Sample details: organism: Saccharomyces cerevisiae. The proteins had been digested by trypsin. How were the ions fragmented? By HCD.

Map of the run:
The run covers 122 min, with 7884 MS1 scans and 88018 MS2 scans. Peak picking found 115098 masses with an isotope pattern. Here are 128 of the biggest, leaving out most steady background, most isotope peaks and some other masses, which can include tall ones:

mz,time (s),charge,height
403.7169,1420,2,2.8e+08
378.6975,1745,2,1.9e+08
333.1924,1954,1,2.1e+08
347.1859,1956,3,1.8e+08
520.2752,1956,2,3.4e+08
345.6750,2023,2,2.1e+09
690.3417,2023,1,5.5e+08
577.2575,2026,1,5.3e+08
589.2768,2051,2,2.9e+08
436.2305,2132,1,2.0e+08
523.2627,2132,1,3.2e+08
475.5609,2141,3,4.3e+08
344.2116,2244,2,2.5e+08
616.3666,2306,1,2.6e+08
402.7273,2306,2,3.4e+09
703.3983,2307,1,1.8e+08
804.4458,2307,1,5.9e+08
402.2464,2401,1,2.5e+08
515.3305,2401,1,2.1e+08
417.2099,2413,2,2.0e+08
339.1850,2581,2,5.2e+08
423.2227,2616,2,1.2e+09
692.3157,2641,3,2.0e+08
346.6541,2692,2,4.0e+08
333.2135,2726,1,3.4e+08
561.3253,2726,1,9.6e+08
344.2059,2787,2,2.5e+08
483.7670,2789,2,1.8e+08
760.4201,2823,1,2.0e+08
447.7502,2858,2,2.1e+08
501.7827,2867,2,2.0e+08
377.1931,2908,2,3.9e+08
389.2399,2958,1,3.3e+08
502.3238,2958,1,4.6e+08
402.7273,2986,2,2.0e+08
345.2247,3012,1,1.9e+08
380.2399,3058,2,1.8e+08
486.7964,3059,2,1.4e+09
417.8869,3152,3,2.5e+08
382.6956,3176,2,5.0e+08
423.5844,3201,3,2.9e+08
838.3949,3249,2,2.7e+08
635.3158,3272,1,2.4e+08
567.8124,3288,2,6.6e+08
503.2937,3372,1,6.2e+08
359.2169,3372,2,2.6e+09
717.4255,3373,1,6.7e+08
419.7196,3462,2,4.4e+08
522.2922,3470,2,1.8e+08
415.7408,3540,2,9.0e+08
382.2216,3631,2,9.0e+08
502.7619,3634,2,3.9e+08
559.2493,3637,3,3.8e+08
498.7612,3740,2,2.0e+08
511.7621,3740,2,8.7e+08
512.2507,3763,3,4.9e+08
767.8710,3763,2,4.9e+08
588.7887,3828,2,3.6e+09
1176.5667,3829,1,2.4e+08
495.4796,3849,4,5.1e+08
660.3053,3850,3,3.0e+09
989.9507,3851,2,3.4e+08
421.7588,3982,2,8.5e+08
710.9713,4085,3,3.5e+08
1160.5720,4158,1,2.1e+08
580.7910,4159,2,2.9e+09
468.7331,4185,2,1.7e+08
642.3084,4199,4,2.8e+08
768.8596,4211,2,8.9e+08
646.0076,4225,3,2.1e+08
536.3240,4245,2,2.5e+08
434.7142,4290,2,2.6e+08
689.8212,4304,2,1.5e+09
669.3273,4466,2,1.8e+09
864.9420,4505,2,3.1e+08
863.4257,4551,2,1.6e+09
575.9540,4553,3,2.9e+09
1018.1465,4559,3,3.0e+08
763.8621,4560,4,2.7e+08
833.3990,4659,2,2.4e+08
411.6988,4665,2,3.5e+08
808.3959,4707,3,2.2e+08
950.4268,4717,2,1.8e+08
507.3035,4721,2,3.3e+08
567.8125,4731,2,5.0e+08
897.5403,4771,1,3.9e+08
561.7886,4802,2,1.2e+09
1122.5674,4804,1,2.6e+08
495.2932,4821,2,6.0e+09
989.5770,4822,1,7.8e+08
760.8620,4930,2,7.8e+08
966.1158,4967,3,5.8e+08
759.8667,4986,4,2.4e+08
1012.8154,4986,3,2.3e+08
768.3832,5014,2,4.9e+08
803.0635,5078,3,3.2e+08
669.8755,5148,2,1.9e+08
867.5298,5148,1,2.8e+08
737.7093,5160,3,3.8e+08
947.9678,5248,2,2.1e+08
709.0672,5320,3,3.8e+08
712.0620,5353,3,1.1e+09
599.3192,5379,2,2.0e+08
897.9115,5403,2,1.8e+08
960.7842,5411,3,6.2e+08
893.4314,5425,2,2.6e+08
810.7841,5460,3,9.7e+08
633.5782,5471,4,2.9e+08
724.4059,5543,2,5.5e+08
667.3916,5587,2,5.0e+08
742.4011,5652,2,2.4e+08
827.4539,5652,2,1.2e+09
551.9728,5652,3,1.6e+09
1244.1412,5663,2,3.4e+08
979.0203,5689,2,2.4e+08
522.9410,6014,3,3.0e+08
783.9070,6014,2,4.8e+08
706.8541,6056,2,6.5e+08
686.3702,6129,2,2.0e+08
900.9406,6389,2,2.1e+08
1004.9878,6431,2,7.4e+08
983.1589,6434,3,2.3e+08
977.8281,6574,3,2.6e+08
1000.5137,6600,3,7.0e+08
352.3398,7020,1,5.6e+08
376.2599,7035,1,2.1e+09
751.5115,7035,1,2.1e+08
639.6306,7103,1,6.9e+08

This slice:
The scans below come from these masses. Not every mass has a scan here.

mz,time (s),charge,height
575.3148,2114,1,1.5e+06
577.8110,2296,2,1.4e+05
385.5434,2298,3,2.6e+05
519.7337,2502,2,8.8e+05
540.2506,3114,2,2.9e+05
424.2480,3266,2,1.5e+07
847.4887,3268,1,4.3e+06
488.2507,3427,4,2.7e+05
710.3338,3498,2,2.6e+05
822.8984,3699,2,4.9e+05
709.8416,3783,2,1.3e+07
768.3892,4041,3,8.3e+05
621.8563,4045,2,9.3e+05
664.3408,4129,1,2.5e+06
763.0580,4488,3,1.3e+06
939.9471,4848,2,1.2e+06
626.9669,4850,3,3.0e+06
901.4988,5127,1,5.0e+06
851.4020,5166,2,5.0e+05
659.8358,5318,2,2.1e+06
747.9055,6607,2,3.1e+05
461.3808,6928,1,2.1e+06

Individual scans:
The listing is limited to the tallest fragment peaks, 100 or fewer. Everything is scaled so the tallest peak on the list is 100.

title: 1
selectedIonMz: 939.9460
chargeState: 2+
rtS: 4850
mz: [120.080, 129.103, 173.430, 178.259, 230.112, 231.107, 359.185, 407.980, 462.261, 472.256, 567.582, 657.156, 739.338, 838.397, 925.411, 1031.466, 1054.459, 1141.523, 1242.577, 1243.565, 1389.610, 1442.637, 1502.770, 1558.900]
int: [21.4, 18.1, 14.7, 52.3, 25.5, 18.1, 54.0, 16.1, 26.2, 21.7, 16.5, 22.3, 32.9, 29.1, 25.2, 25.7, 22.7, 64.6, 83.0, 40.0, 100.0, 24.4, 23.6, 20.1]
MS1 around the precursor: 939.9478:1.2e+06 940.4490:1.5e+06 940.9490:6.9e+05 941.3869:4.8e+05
Match: AGTFLFTSESVGEGHPDK
How sure: 90%
Runners-up: none in contention
Marked peaks: 1389.610 [y13] | 1242.577 [y12] | 1141.523 [y11] | 359.185 [y3] | 739.338 [y7] | 838.397 [y8] | 230.112 [b3] | 1054.459 [y10] | 472.256 [b5-H2O] | 120.080 [Imm-F]

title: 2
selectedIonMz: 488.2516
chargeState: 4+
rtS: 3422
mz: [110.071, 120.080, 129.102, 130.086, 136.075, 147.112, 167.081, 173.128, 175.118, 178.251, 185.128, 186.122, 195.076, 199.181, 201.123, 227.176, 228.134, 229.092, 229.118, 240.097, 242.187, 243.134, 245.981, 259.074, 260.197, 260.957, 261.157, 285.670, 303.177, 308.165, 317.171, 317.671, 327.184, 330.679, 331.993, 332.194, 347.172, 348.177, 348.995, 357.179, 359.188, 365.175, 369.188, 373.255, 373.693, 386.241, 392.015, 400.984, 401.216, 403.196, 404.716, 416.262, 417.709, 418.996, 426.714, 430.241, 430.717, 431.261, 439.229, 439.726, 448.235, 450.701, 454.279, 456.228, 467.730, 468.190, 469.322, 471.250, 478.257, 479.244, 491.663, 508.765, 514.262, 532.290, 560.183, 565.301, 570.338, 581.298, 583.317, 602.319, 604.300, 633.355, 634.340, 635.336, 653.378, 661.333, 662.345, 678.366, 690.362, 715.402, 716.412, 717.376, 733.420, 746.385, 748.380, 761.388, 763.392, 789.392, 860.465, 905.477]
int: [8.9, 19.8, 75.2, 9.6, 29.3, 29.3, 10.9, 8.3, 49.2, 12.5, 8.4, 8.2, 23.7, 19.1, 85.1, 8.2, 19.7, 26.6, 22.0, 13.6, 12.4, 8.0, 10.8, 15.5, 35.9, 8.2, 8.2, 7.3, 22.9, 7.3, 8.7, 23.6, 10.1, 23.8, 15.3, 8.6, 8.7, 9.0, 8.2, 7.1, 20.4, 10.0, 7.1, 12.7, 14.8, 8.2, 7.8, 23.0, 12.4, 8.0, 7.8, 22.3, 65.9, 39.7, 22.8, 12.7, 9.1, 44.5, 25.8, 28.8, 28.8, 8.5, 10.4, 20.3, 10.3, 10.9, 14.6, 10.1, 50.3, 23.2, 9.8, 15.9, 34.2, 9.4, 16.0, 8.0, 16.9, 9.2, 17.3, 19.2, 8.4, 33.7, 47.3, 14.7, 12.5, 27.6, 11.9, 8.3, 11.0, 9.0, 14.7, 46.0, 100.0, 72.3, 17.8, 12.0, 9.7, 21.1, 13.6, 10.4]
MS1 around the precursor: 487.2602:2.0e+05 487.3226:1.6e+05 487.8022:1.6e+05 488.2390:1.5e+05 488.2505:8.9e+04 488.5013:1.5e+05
Match: VREEFQQQASLPSM[+15.9949]KR
How sure: 90%
Runners-up: none in contention
Marked peaks: 175.118 [y1] | 634.340 [y5] | 514.262 [b4] | 661.333 [b5] | 317.671 [y5^2+] | 789.392 [b6] | 120.080 [b2-NH3^2+] | 570.338 [y5-CH4SO] | 508.765 [y9-NH3^2+] | 905.477 [y8] | 581.298 [y10^2+] | 285.670 [y5-CH4SO^2+]

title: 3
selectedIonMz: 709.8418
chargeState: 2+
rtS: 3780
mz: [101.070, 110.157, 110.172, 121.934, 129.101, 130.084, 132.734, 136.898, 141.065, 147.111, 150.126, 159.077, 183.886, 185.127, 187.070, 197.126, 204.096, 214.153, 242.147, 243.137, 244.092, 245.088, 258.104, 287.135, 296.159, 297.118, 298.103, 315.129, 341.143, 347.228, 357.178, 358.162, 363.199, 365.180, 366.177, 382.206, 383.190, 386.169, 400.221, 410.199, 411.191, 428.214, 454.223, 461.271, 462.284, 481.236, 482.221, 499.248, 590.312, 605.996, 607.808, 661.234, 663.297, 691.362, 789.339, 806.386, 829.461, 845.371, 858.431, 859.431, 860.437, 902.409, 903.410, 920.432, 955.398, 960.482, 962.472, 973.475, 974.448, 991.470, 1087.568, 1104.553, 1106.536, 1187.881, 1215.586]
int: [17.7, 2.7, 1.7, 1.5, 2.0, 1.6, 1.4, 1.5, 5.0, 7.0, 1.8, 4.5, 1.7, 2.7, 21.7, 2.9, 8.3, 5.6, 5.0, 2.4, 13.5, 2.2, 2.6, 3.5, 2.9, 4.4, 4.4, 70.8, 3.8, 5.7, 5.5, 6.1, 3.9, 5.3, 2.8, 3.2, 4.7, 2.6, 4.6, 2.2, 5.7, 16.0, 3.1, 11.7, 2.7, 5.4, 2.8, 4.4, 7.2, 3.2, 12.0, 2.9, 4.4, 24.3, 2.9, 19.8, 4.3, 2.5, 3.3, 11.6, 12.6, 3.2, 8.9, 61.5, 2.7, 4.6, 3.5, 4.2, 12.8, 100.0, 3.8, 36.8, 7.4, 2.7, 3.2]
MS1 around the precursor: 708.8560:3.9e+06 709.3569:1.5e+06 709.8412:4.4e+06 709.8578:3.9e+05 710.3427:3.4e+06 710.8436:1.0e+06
Match: ADQLANDTENSLK
How sure: 80%
Runners-up: ADQLANDTENSIK (prob. 20%)
The I/L forms fit the peaks equally well.
Marked peaks (first sequence): 991.470 [y9] | 315.129 [b3] | 920.432 [y8] | 1104.553 [y10] | 691.362 [y6] | 187.070 [b2] | 806.386 [y7] | 101.070 [Imm-Q] | 428.214 [b4] | 244.092 [int(DQ)] | 974.448 [y9-NH3] | 607.808 [y11-H2O^2+] | 461.271 [y4] | 903.410 [y8-NH3] | 590.312 [y5] | 147.111 [y1] | 411.191 [b4-NH3] | 347.228 [y3] | 357.178 [int(DQL)] | 481.236 [b5-H2O] | 400.221 [a4] | 159.077 [a2] | 297.118 [b3-H2O] | 499.248 [b5] | 298.103 [b3-NH3] | 287.135 [a3] | 1215.586 [y11-NH3] | 902.409 [y8-H2O] | 482.221 [b5-NH3] | 185.127 [int(LA)] | 410.199 [b4-H2O] | 129.101 [y1-H2O] | 130.084 [y1-NH3]

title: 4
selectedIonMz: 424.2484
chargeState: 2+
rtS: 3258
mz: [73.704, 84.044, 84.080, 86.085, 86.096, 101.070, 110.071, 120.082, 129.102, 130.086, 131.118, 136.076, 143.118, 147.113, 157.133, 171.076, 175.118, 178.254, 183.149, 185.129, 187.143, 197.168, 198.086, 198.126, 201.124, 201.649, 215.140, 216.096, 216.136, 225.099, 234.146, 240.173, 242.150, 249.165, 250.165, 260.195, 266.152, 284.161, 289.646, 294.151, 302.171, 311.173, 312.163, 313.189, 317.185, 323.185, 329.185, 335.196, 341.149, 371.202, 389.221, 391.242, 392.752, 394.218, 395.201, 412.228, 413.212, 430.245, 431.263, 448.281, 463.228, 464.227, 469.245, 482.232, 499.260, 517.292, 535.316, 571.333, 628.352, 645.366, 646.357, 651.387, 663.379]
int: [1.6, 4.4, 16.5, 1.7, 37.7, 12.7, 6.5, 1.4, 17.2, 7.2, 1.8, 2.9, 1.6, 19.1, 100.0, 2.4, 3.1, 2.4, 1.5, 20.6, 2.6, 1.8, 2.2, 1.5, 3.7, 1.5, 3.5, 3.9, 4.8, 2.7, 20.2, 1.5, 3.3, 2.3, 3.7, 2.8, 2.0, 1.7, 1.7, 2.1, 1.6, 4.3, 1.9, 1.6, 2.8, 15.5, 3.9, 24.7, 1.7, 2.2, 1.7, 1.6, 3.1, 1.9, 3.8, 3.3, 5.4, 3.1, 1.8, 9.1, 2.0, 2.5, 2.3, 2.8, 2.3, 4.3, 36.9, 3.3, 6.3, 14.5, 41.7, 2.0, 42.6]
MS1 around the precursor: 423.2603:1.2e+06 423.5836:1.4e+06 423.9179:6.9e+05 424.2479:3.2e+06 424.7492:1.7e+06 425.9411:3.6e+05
Match: ALQSLTSK
How sure: 99%
Runners-up: none in contention
Marked peaks: 157.133 [a2] | 663.379 [y6] | 646.357 [y6-NH3] | 86.096 [Imm-L/I] | 535.316 [y5] | 335.196 [y3] | 185.129 [b2] | 234.146 [y2] | 147.113 [y1] | 129.102 [y1-H2O] | 84.080 [Imm-K-NH3] | 323.185 [y6-H2O^2+] | 645.366 [y6-H2O] | 448.281 [y4] | 130.086 [y1-NH3] | 216.136 [y2-H2O] | 84.044 [Imm-Q-NH3] | 311.173 [int(LQS-H2O)] | 517.292 [y5-H2O] | 329.185 [int(LQS)] | 201.124 [int(SL)] | 215.140 [int(LT)] | 242.150 [int(LQ)] | 317.185 [y3-H2O] | 284.161 [int(SLT-H2O)] | 313.189 [b3] | 302.171 [int(SLT)]

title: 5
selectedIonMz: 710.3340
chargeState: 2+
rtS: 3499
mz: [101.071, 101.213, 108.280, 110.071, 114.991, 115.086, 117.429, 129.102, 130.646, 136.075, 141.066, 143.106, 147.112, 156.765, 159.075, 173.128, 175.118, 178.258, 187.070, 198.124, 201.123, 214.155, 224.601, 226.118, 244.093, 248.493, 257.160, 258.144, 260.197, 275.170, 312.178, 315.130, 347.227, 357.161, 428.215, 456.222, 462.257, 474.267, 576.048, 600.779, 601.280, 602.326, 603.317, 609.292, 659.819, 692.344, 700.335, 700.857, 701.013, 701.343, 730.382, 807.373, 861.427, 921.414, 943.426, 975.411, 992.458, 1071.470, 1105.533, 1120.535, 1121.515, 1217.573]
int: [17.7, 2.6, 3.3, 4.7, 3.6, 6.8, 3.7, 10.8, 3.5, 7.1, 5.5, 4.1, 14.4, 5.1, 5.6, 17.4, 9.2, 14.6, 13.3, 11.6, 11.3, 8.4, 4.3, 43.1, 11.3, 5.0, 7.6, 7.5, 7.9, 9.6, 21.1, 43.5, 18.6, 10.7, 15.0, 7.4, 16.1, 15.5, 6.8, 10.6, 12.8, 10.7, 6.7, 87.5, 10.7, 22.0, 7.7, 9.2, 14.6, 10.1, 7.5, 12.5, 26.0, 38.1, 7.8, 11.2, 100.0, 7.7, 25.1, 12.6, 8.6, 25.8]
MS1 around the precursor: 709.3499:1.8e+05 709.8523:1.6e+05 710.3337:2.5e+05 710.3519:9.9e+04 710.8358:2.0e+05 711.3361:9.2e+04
Match: ADQLANDTEN[+0.9840]SLK
How sure: 65%
Runners-up: ADQLANDTEN[+0.9840]SIK (prob. 30%)
The I/L forms fit the peaks equally well.
Marked peaks (first sequence): 992.458 [y9] | 315.130 [b3] | 921.414 [y8] | 1105.533 [y10] | 692.344 [y6] | 347.227 [y3] | 101.071 [Imm-Q] | 462.257 [y4] | 428.215 [b4] | 147.112 [y1] | 187.070 [b2] | 807.373 [y7] | 975.411 [y9-NH3] | 129.102 [y1-H2O] | 260.197 [y2] | 159.075 [a2]

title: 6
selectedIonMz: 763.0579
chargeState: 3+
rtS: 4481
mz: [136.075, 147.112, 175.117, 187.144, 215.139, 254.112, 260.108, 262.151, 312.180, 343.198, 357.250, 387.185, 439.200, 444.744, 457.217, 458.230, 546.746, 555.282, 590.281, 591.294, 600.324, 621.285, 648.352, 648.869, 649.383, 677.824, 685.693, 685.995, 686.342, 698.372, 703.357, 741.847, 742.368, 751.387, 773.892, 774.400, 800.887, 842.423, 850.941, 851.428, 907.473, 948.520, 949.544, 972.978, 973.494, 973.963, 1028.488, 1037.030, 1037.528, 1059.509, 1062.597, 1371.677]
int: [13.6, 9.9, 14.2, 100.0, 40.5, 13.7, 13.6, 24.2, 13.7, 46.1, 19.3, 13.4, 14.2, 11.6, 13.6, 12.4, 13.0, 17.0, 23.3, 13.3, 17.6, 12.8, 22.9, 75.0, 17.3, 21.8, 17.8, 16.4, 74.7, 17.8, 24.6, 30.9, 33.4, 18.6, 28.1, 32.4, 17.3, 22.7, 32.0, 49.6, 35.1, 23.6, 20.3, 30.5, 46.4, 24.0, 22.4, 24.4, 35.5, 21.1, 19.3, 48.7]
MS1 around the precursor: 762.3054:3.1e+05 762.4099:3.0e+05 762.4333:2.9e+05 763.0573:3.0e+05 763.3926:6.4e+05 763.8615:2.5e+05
Match: TLQMLTVEPSKNNQIANEEK
How sure: 90%
Runners-up: none in contention
Marked peaks: 187.144 [a2] | 686.342 [y12^2+] | 1371.677 [y12] | 343.198 [b3] | 215.139 [b2] | 1037.528 [y18^2+ isotope] | 907.473 [y16^2+] | 742.368 [y13-NH3^2+] | 850.941 [y15^2+] | 972.978 [y17^2+] | 703.357 [y6] | 1037.030 [y18^2+] | 590.281 [y5] | 842.423 [y15-NH3^2+] | 1028.488 [y18-NH3^2+] | 677.824 [y12-NH3^2+] | 1059.509 [y9] | 260.108 [int(QM)] | 457.217 [b4-NH3] | 387.185 [y3-H2O] | 147.112 [y1]

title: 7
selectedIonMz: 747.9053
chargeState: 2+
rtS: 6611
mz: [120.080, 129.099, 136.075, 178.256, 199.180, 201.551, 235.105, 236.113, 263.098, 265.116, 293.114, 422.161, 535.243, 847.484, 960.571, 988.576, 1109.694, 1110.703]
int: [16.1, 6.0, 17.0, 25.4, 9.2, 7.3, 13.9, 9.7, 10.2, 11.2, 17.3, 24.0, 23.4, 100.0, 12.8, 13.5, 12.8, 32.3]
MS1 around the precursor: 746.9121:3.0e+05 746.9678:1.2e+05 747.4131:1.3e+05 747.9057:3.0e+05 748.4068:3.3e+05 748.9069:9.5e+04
Match: YEELIPFLLMAR
How sure: 90%
Runners-up: none in contention
Marked peaks: 847.484 [y7] | 422.161 [b3] | 535.243 [b4] | 293.114 [b2] | 136.075 [Imm-Y] | 120.080 [Imm-F] | 960.571 [y8] | 265.116 [a2]

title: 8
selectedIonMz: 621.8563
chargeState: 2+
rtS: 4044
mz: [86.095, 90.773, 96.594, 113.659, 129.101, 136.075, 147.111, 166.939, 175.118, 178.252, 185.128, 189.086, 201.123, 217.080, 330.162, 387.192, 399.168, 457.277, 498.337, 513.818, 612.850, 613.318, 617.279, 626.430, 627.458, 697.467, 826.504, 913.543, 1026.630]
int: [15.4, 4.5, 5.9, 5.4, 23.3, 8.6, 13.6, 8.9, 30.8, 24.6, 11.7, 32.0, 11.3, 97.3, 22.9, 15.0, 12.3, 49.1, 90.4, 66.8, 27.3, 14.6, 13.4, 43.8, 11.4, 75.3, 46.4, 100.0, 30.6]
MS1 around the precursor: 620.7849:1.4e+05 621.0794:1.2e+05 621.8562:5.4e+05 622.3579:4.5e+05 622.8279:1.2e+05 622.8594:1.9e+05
Match: SELSEAKPLIR
How sure: 99%
Runners-up: none in contention
Marked peaks: 913.543 [y8] | 217.080 [b2] | 498.337 [y4] | 697.467 [y6] | 513.818 [y9^2+] | 457.277 [y8^2+] | 826.504 [y7] | 626.430 [y5] | 189.086 [a2] | 175.118 [y1] | 1026.630 [y9] | 612.850 [prec-H2O^2+] | 330.162 [b3] | 86.095 [Imm-L/I] | 617.279 [b6] | 201.123 [int(LS)]

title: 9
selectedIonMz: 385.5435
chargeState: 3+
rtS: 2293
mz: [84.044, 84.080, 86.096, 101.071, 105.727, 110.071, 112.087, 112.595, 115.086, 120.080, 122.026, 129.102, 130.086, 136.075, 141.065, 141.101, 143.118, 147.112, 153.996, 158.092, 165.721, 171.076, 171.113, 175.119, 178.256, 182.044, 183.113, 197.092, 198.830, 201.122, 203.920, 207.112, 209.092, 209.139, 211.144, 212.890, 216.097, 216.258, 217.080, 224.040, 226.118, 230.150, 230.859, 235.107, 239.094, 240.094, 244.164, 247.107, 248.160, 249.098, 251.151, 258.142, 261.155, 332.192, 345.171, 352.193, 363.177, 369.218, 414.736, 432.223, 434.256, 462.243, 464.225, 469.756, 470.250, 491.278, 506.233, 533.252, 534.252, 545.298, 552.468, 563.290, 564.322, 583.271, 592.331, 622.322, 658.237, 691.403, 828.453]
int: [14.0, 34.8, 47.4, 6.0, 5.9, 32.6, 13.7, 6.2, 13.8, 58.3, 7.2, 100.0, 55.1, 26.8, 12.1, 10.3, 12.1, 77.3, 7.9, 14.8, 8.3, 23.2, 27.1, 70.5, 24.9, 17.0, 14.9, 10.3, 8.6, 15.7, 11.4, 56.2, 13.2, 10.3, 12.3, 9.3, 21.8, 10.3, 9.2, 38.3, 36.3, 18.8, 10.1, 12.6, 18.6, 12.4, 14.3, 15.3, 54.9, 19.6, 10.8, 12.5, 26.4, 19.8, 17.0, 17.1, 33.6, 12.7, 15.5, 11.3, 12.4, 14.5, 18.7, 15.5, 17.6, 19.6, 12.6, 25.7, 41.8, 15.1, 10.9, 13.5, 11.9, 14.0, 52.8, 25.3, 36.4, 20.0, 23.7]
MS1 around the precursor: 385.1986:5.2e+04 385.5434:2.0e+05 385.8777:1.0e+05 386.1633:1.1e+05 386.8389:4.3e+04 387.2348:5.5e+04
Match: TPQHVTGSVTK
How sure: 99%
Runners-up: none in contention
Marked peaks: 129.102 [y1-H2O] | 147.112 [y1] | 130.086 [y1-NH3] | 248.160 [y2] | 592.331 [y6] | 84.080 [Imm-K-NH3] | 363.177 [int(PQH)] | 110.071 [Imm-H] | 171.113 [a2] | 828.453 [y8] | 691.403 [y7] | 491.278 [y5] | 230.150 [y2-H2O] | 464.225 [b4] | 470.250 [y9-NH3^2+] | 469.756 [y9-H2O^2+] | 414.736 [y8^2+] | 462.243 [int(PQHV)] | 84.044 [Imm-Q-NH3] | 563.290 [b5] | 258.142 [int(VTG)] | 434.256 [y4] | 101.071 [Imm-Q]

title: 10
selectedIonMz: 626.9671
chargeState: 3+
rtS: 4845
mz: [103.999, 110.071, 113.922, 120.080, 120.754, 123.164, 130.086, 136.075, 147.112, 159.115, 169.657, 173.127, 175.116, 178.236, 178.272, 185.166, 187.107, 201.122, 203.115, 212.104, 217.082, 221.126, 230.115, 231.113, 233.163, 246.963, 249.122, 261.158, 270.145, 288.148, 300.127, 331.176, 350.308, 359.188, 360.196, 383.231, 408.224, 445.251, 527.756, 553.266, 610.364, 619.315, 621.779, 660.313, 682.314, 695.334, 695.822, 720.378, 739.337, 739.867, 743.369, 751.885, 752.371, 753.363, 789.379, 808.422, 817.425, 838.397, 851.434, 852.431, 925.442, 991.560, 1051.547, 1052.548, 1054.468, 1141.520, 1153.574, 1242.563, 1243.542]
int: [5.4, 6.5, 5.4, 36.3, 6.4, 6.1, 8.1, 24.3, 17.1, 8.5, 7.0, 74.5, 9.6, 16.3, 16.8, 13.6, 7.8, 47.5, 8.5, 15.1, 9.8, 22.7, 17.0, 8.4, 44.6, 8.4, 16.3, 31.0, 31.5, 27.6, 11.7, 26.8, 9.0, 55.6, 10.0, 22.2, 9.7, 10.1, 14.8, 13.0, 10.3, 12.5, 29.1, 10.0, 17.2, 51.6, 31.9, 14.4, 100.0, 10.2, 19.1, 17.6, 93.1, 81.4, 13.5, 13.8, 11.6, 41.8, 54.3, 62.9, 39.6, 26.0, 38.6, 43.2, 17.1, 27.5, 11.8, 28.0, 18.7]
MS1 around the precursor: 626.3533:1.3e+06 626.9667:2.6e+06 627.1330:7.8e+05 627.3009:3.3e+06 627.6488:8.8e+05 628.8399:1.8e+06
Same neutral mass as scan 1, in a different charge state and at about the same time. Recurring here: that scan's b3, y3, y7, y8, y10, y11 and y12.
Match: AGTFLFTSESVGEGHPDK
How sure: 99%
Runners-up: none in contention
Marked peaks: 739.337 [y7] | 359.188 [y3] | 838.397 [y8] | 925.442 [y9] | 120.080 [Imm-F] | 621.779 [y12^2+] | 1242.563 [y12] | 1141.520 [y11] | 682.314 [y6] | 147.112 [y1] | 1054.468 [y10] | 230.115 [b3] | 212.104 [b3-H2O] | 720.378 [b7-H2O] | 553.266 [y5] | 619.315 [b6-H2O] | 408.224 [int(FLF)] | 130.086 [y1-NH3] | 110.071 [Imm-H]

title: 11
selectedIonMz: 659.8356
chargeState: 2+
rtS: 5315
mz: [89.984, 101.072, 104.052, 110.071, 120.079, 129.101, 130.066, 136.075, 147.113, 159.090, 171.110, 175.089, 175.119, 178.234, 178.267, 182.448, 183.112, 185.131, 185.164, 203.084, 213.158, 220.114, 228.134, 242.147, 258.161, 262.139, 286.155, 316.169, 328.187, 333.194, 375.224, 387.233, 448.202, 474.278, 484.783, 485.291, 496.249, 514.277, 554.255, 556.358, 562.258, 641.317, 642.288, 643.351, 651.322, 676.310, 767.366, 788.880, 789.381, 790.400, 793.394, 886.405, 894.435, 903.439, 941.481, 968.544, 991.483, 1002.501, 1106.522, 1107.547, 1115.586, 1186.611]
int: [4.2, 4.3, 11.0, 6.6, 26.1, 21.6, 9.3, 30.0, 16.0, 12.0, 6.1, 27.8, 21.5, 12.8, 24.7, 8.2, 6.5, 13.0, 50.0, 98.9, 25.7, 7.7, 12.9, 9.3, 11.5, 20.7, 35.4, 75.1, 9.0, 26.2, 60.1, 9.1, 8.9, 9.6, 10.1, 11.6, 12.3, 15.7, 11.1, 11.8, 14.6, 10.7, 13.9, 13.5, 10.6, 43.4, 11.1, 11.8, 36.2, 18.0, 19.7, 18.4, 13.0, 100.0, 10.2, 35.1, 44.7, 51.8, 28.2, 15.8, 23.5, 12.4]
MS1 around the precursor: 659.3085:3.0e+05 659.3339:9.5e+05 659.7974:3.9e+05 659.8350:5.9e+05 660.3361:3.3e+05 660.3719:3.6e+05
Match: IVDPTGELFGDR
How sure: 90%
Runners-up: none in contention
Marked peaks: 185.164 [a2] | 991.483 [y9] | 1106.522 [y10] | 120.079 [Imm-F] | 213.158 [b2] | 175.119 [y1] | 793.394 [y7] | 894.435 [y8] | 496.249 [y9^2+] | 651.322 [prec-NH3^2+] | 328.187 [b3]

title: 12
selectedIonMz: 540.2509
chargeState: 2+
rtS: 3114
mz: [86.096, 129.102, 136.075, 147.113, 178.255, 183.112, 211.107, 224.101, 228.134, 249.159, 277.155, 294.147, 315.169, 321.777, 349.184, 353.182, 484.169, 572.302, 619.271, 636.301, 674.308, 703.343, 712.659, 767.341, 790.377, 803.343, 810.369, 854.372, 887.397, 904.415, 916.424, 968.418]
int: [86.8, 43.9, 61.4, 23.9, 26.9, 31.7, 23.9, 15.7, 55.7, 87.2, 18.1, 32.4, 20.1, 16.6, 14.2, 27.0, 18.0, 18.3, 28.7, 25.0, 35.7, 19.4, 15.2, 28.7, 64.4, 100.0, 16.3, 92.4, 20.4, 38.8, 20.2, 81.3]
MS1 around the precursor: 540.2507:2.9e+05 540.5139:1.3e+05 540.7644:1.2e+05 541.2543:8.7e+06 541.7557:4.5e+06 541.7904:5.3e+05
Match: YLENC[+71.0371]NPR
How sure: 90%
Runners-up: none in contention
Marked peaks: 803.343 [y6] | 249.159 [a2] | 86.096 [Imm-L/I] | 136.075 [Imm-Y] | 674.308 [y5] | 916.424 [y7] | 277.155 [b2]

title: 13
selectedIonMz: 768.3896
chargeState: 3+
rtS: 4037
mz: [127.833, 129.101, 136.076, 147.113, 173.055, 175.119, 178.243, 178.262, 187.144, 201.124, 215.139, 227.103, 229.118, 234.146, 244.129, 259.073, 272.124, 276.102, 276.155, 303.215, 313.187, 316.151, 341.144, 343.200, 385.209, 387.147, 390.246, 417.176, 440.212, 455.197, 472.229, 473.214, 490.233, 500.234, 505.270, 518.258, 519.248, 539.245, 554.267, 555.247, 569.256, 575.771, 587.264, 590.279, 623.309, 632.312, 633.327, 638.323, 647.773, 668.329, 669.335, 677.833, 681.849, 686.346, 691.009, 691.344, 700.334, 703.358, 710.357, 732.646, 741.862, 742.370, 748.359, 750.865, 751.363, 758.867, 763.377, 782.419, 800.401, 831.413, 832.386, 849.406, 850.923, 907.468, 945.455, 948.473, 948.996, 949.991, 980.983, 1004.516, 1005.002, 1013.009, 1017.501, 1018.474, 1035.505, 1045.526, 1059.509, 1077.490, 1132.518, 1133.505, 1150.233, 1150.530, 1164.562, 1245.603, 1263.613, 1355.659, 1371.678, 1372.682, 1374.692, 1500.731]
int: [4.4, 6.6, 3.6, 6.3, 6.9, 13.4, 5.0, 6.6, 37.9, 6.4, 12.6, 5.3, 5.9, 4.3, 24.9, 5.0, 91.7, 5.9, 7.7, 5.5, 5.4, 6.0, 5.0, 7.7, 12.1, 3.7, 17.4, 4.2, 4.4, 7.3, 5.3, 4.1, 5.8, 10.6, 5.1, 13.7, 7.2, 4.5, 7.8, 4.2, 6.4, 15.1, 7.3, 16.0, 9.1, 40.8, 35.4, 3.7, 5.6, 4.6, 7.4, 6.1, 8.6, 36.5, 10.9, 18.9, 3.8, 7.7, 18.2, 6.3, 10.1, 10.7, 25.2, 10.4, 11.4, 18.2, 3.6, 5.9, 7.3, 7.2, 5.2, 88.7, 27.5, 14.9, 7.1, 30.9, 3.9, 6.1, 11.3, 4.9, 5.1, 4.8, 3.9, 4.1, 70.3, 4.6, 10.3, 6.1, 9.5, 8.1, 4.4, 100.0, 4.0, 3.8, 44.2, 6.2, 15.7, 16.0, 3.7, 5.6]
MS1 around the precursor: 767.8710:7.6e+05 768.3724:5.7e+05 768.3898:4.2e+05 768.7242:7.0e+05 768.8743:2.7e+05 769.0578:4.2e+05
Against scan 6, the neutral mass is about 16.00 Da heavier. Recurring here: scan 6's y1, y5, y6, y9, y12, y12^2+, y15^2+ and y16^2+. Moved by the same mass, divided by the ion's charge: that scan's y17^2+ to 980.983.
Match: TLQM[+15.9949]LTVEPSKNNQIANEEK
How sure: 99%
Runners-up: none in contention
Marked peaks: 187.144 [a2] | 686.346 [y12^2+] | 850.923 [y15^2+] | 1372.682 [y12 isotope] | 590.279 [y5] | 1371.678 [y12] | 907.468 [y16^2+] | 215.139 [b2] | 751.363 [y13^2+ isotope] | 980.983 [y17^2+] | 742.370 [y13-H2O^2+ isotope] | 750.865 [y13^2+] | 1059.509 [y9] | 741.862 [y13-H2O^2+] | 276.155 [y2] | 343.200 [b3] | 703.358 [y6] | 669.335 [int(PSKNNQ)] | 800.401 [y14^2+] | 831.413 [y7] | 519.248 [y4] | 945.455 [y8] | 129.101 [y1-H2O] | 147.113 [y1] | 677.833 [y12-NH3^2+] | 949.991 [b17^2+] | 490.233 [b4] | 1500.731 [y13] | 313.187 [int(PSK)] | 472.229 [b4-H2O] | 473.214 [b4-NH3]

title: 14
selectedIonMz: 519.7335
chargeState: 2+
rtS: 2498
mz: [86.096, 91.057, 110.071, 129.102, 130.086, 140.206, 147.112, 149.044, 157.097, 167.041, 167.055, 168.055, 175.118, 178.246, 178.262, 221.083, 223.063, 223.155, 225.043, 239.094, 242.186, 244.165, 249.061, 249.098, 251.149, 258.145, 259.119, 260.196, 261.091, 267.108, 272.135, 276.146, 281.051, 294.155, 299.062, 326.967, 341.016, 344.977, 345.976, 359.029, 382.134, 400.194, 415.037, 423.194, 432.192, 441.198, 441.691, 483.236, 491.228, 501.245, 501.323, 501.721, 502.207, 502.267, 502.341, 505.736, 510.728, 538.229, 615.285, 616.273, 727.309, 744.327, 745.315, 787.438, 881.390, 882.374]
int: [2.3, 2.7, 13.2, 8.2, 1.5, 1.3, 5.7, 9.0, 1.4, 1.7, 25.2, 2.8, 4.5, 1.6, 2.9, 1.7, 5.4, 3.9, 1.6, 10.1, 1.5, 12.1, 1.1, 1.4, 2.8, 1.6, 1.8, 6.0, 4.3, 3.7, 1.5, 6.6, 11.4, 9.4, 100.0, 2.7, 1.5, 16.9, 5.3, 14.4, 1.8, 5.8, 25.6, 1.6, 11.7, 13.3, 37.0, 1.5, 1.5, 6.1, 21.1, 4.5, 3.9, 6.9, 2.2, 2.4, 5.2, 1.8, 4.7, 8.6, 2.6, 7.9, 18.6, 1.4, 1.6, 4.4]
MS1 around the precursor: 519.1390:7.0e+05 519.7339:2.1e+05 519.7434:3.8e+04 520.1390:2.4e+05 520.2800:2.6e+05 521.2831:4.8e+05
Match: GVHQ[+0.9840]DPNDR
How sure: 75%
Runners-up: none in contention
Marked peaks: 441.691 [y7^2+] | 745.315 [y6] | 110.071 [Imm-H] | 294.155 [b3] | 616.273 [y5] | 129.102 [a2] | 276.146 [b3-H2O] | 501.245 [y4] | 510.728 [prec-H2O^2+] | 175.118 [y1] | 882.374 [y7] | 727.309 [y6-H2O] | 538.229 [b5] | 423.194 [b4] | 483.236 [y4-H2O] | 491.228 [y8^2+] | 272.135 [y2-H2O] | 157.097 [b2]

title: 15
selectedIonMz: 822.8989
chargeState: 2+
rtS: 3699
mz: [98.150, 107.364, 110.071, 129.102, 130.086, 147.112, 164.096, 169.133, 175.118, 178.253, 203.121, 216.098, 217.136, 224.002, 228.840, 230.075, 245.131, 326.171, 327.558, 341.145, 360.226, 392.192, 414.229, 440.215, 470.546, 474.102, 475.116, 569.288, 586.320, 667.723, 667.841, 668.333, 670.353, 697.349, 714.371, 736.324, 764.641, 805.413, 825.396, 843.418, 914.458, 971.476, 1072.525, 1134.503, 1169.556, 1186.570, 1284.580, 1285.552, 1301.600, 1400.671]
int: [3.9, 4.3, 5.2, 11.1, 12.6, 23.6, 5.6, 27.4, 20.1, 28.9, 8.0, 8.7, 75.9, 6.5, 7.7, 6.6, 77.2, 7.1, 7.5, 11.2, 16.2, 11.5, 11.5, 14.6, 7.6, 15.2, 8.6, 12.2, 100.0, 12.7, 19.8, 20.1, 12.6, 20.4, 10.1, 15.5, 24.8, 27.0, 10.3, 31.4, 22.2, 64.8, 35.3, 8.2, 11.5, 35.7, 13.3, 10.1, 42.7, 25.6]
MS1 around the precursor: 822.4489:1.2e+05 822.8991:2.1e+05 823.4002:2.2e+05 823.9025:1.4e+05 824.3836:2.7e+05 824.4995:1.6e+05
Match: IMVDNTGAEQPENVK
How sure: 99%
Runners-up: none in contention
Marked peaks: 586.320 [y5] | 245.131 [b2] | 217.136 [a2] | 971.476 [y9] | 1301.600 [y12] | 1186.570 [y11] | 1072.525 [y10] | 843.418 [y7] | 1400.671 [y13] | 147.112 [y1] | 914.458 [y8] | 697.349 [y6-NH3] | 360.226 [y3] | 440.215 [int(PENV)] | 1284.580 [y12-NH3] | 130.086 [y1-NH3] | 569.288 [y5-NH3] | 1169.556 [y11-NH3] | 341.145 [int(PEN)] | 129.102 [y1-H2O] | 714.371 [y6] | 216.098 [int(NT)] | 230.075 [int(DN)]

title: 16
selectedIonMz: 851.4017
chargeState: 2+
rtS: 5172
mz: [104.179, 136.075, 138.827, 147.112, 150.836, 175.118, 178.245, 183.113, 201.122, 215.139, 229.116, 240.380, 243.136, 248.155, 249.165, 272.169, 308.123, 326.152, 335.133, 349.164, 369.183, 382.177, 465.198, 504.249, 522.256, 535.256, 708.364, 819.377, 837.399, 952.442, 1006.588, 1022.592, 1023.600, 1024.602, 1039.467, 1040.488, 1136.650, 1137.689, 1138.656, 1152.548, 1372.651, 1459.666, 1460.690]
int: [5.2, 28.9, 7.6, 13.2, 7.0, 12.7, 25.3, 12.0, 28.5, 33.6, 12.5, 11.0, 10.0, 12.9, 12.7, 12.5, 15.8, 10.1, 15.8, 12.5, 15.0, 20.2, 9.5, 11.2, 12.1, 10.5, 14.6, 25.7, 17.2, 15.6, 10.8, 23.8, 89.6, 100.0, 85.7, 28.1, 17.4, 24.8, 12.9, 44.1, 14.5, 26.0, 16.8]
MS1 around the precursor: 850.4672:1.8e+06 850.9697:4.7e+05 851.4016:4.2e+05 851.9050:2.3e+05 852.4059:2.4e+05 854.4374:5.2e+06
Match: EISGYLSDEYLQER
How sure: 99%
Runners-up: none in contention
Marked peaks: 1039.467 [y8] | 1152.548 [y9] | 215.139 [a2] | 136.075 [Imm-Y] | 1459.666 [y12] | 837.399 [y6] | 308.123 [int(SGY)] | 952.442 [y7] | 369.183 [b4-H2O] | 708.364 [y5] | 1372.651 [y11] | 175.118 [y1] | 243.136 [b2]

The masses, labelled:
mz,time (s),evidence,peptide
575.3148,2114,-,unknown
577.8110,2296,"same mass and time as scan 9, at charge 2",TPQHVTGSVTK
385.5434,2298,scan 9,TPQHVTGSVTK
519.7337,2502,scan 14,GVHQ[+0.9840]DPNDR (uncertain)
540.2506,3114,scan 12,YLENC[+71.0371]NPR
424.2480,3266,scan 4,ALQSLTSK
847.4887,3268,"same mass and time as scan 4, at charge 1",ALQSLTSK
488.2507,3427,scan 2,VREEFQQQASLPSM[+15.9949]KR
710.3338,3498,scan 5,ADQLANDTEN[+0.9840]SLK (I or L uncertain)
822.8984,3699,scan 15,IMVDNTGAEQPENVK
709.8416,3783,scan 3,ADQLANDTENSLK (I or L uncertain)
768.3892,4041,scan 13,TLQM[+15.9949]LTVEPSKNNQIANEEK
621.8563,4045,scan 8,SELSEAKPLIR
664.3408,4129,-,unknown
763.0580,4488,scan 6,TLQMLTVEPSKNNQIANEEK
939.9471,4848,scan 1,AGTFLFTSESVGEGHPDK
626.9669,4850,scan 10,AGTFLFTSESVGEGHPDK
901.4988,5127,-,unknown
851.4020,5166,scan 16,EISGYLSDEYLQER
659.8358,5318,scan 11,IVDPTGELFGDR
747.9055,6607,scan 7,YEELIPFLLMAR
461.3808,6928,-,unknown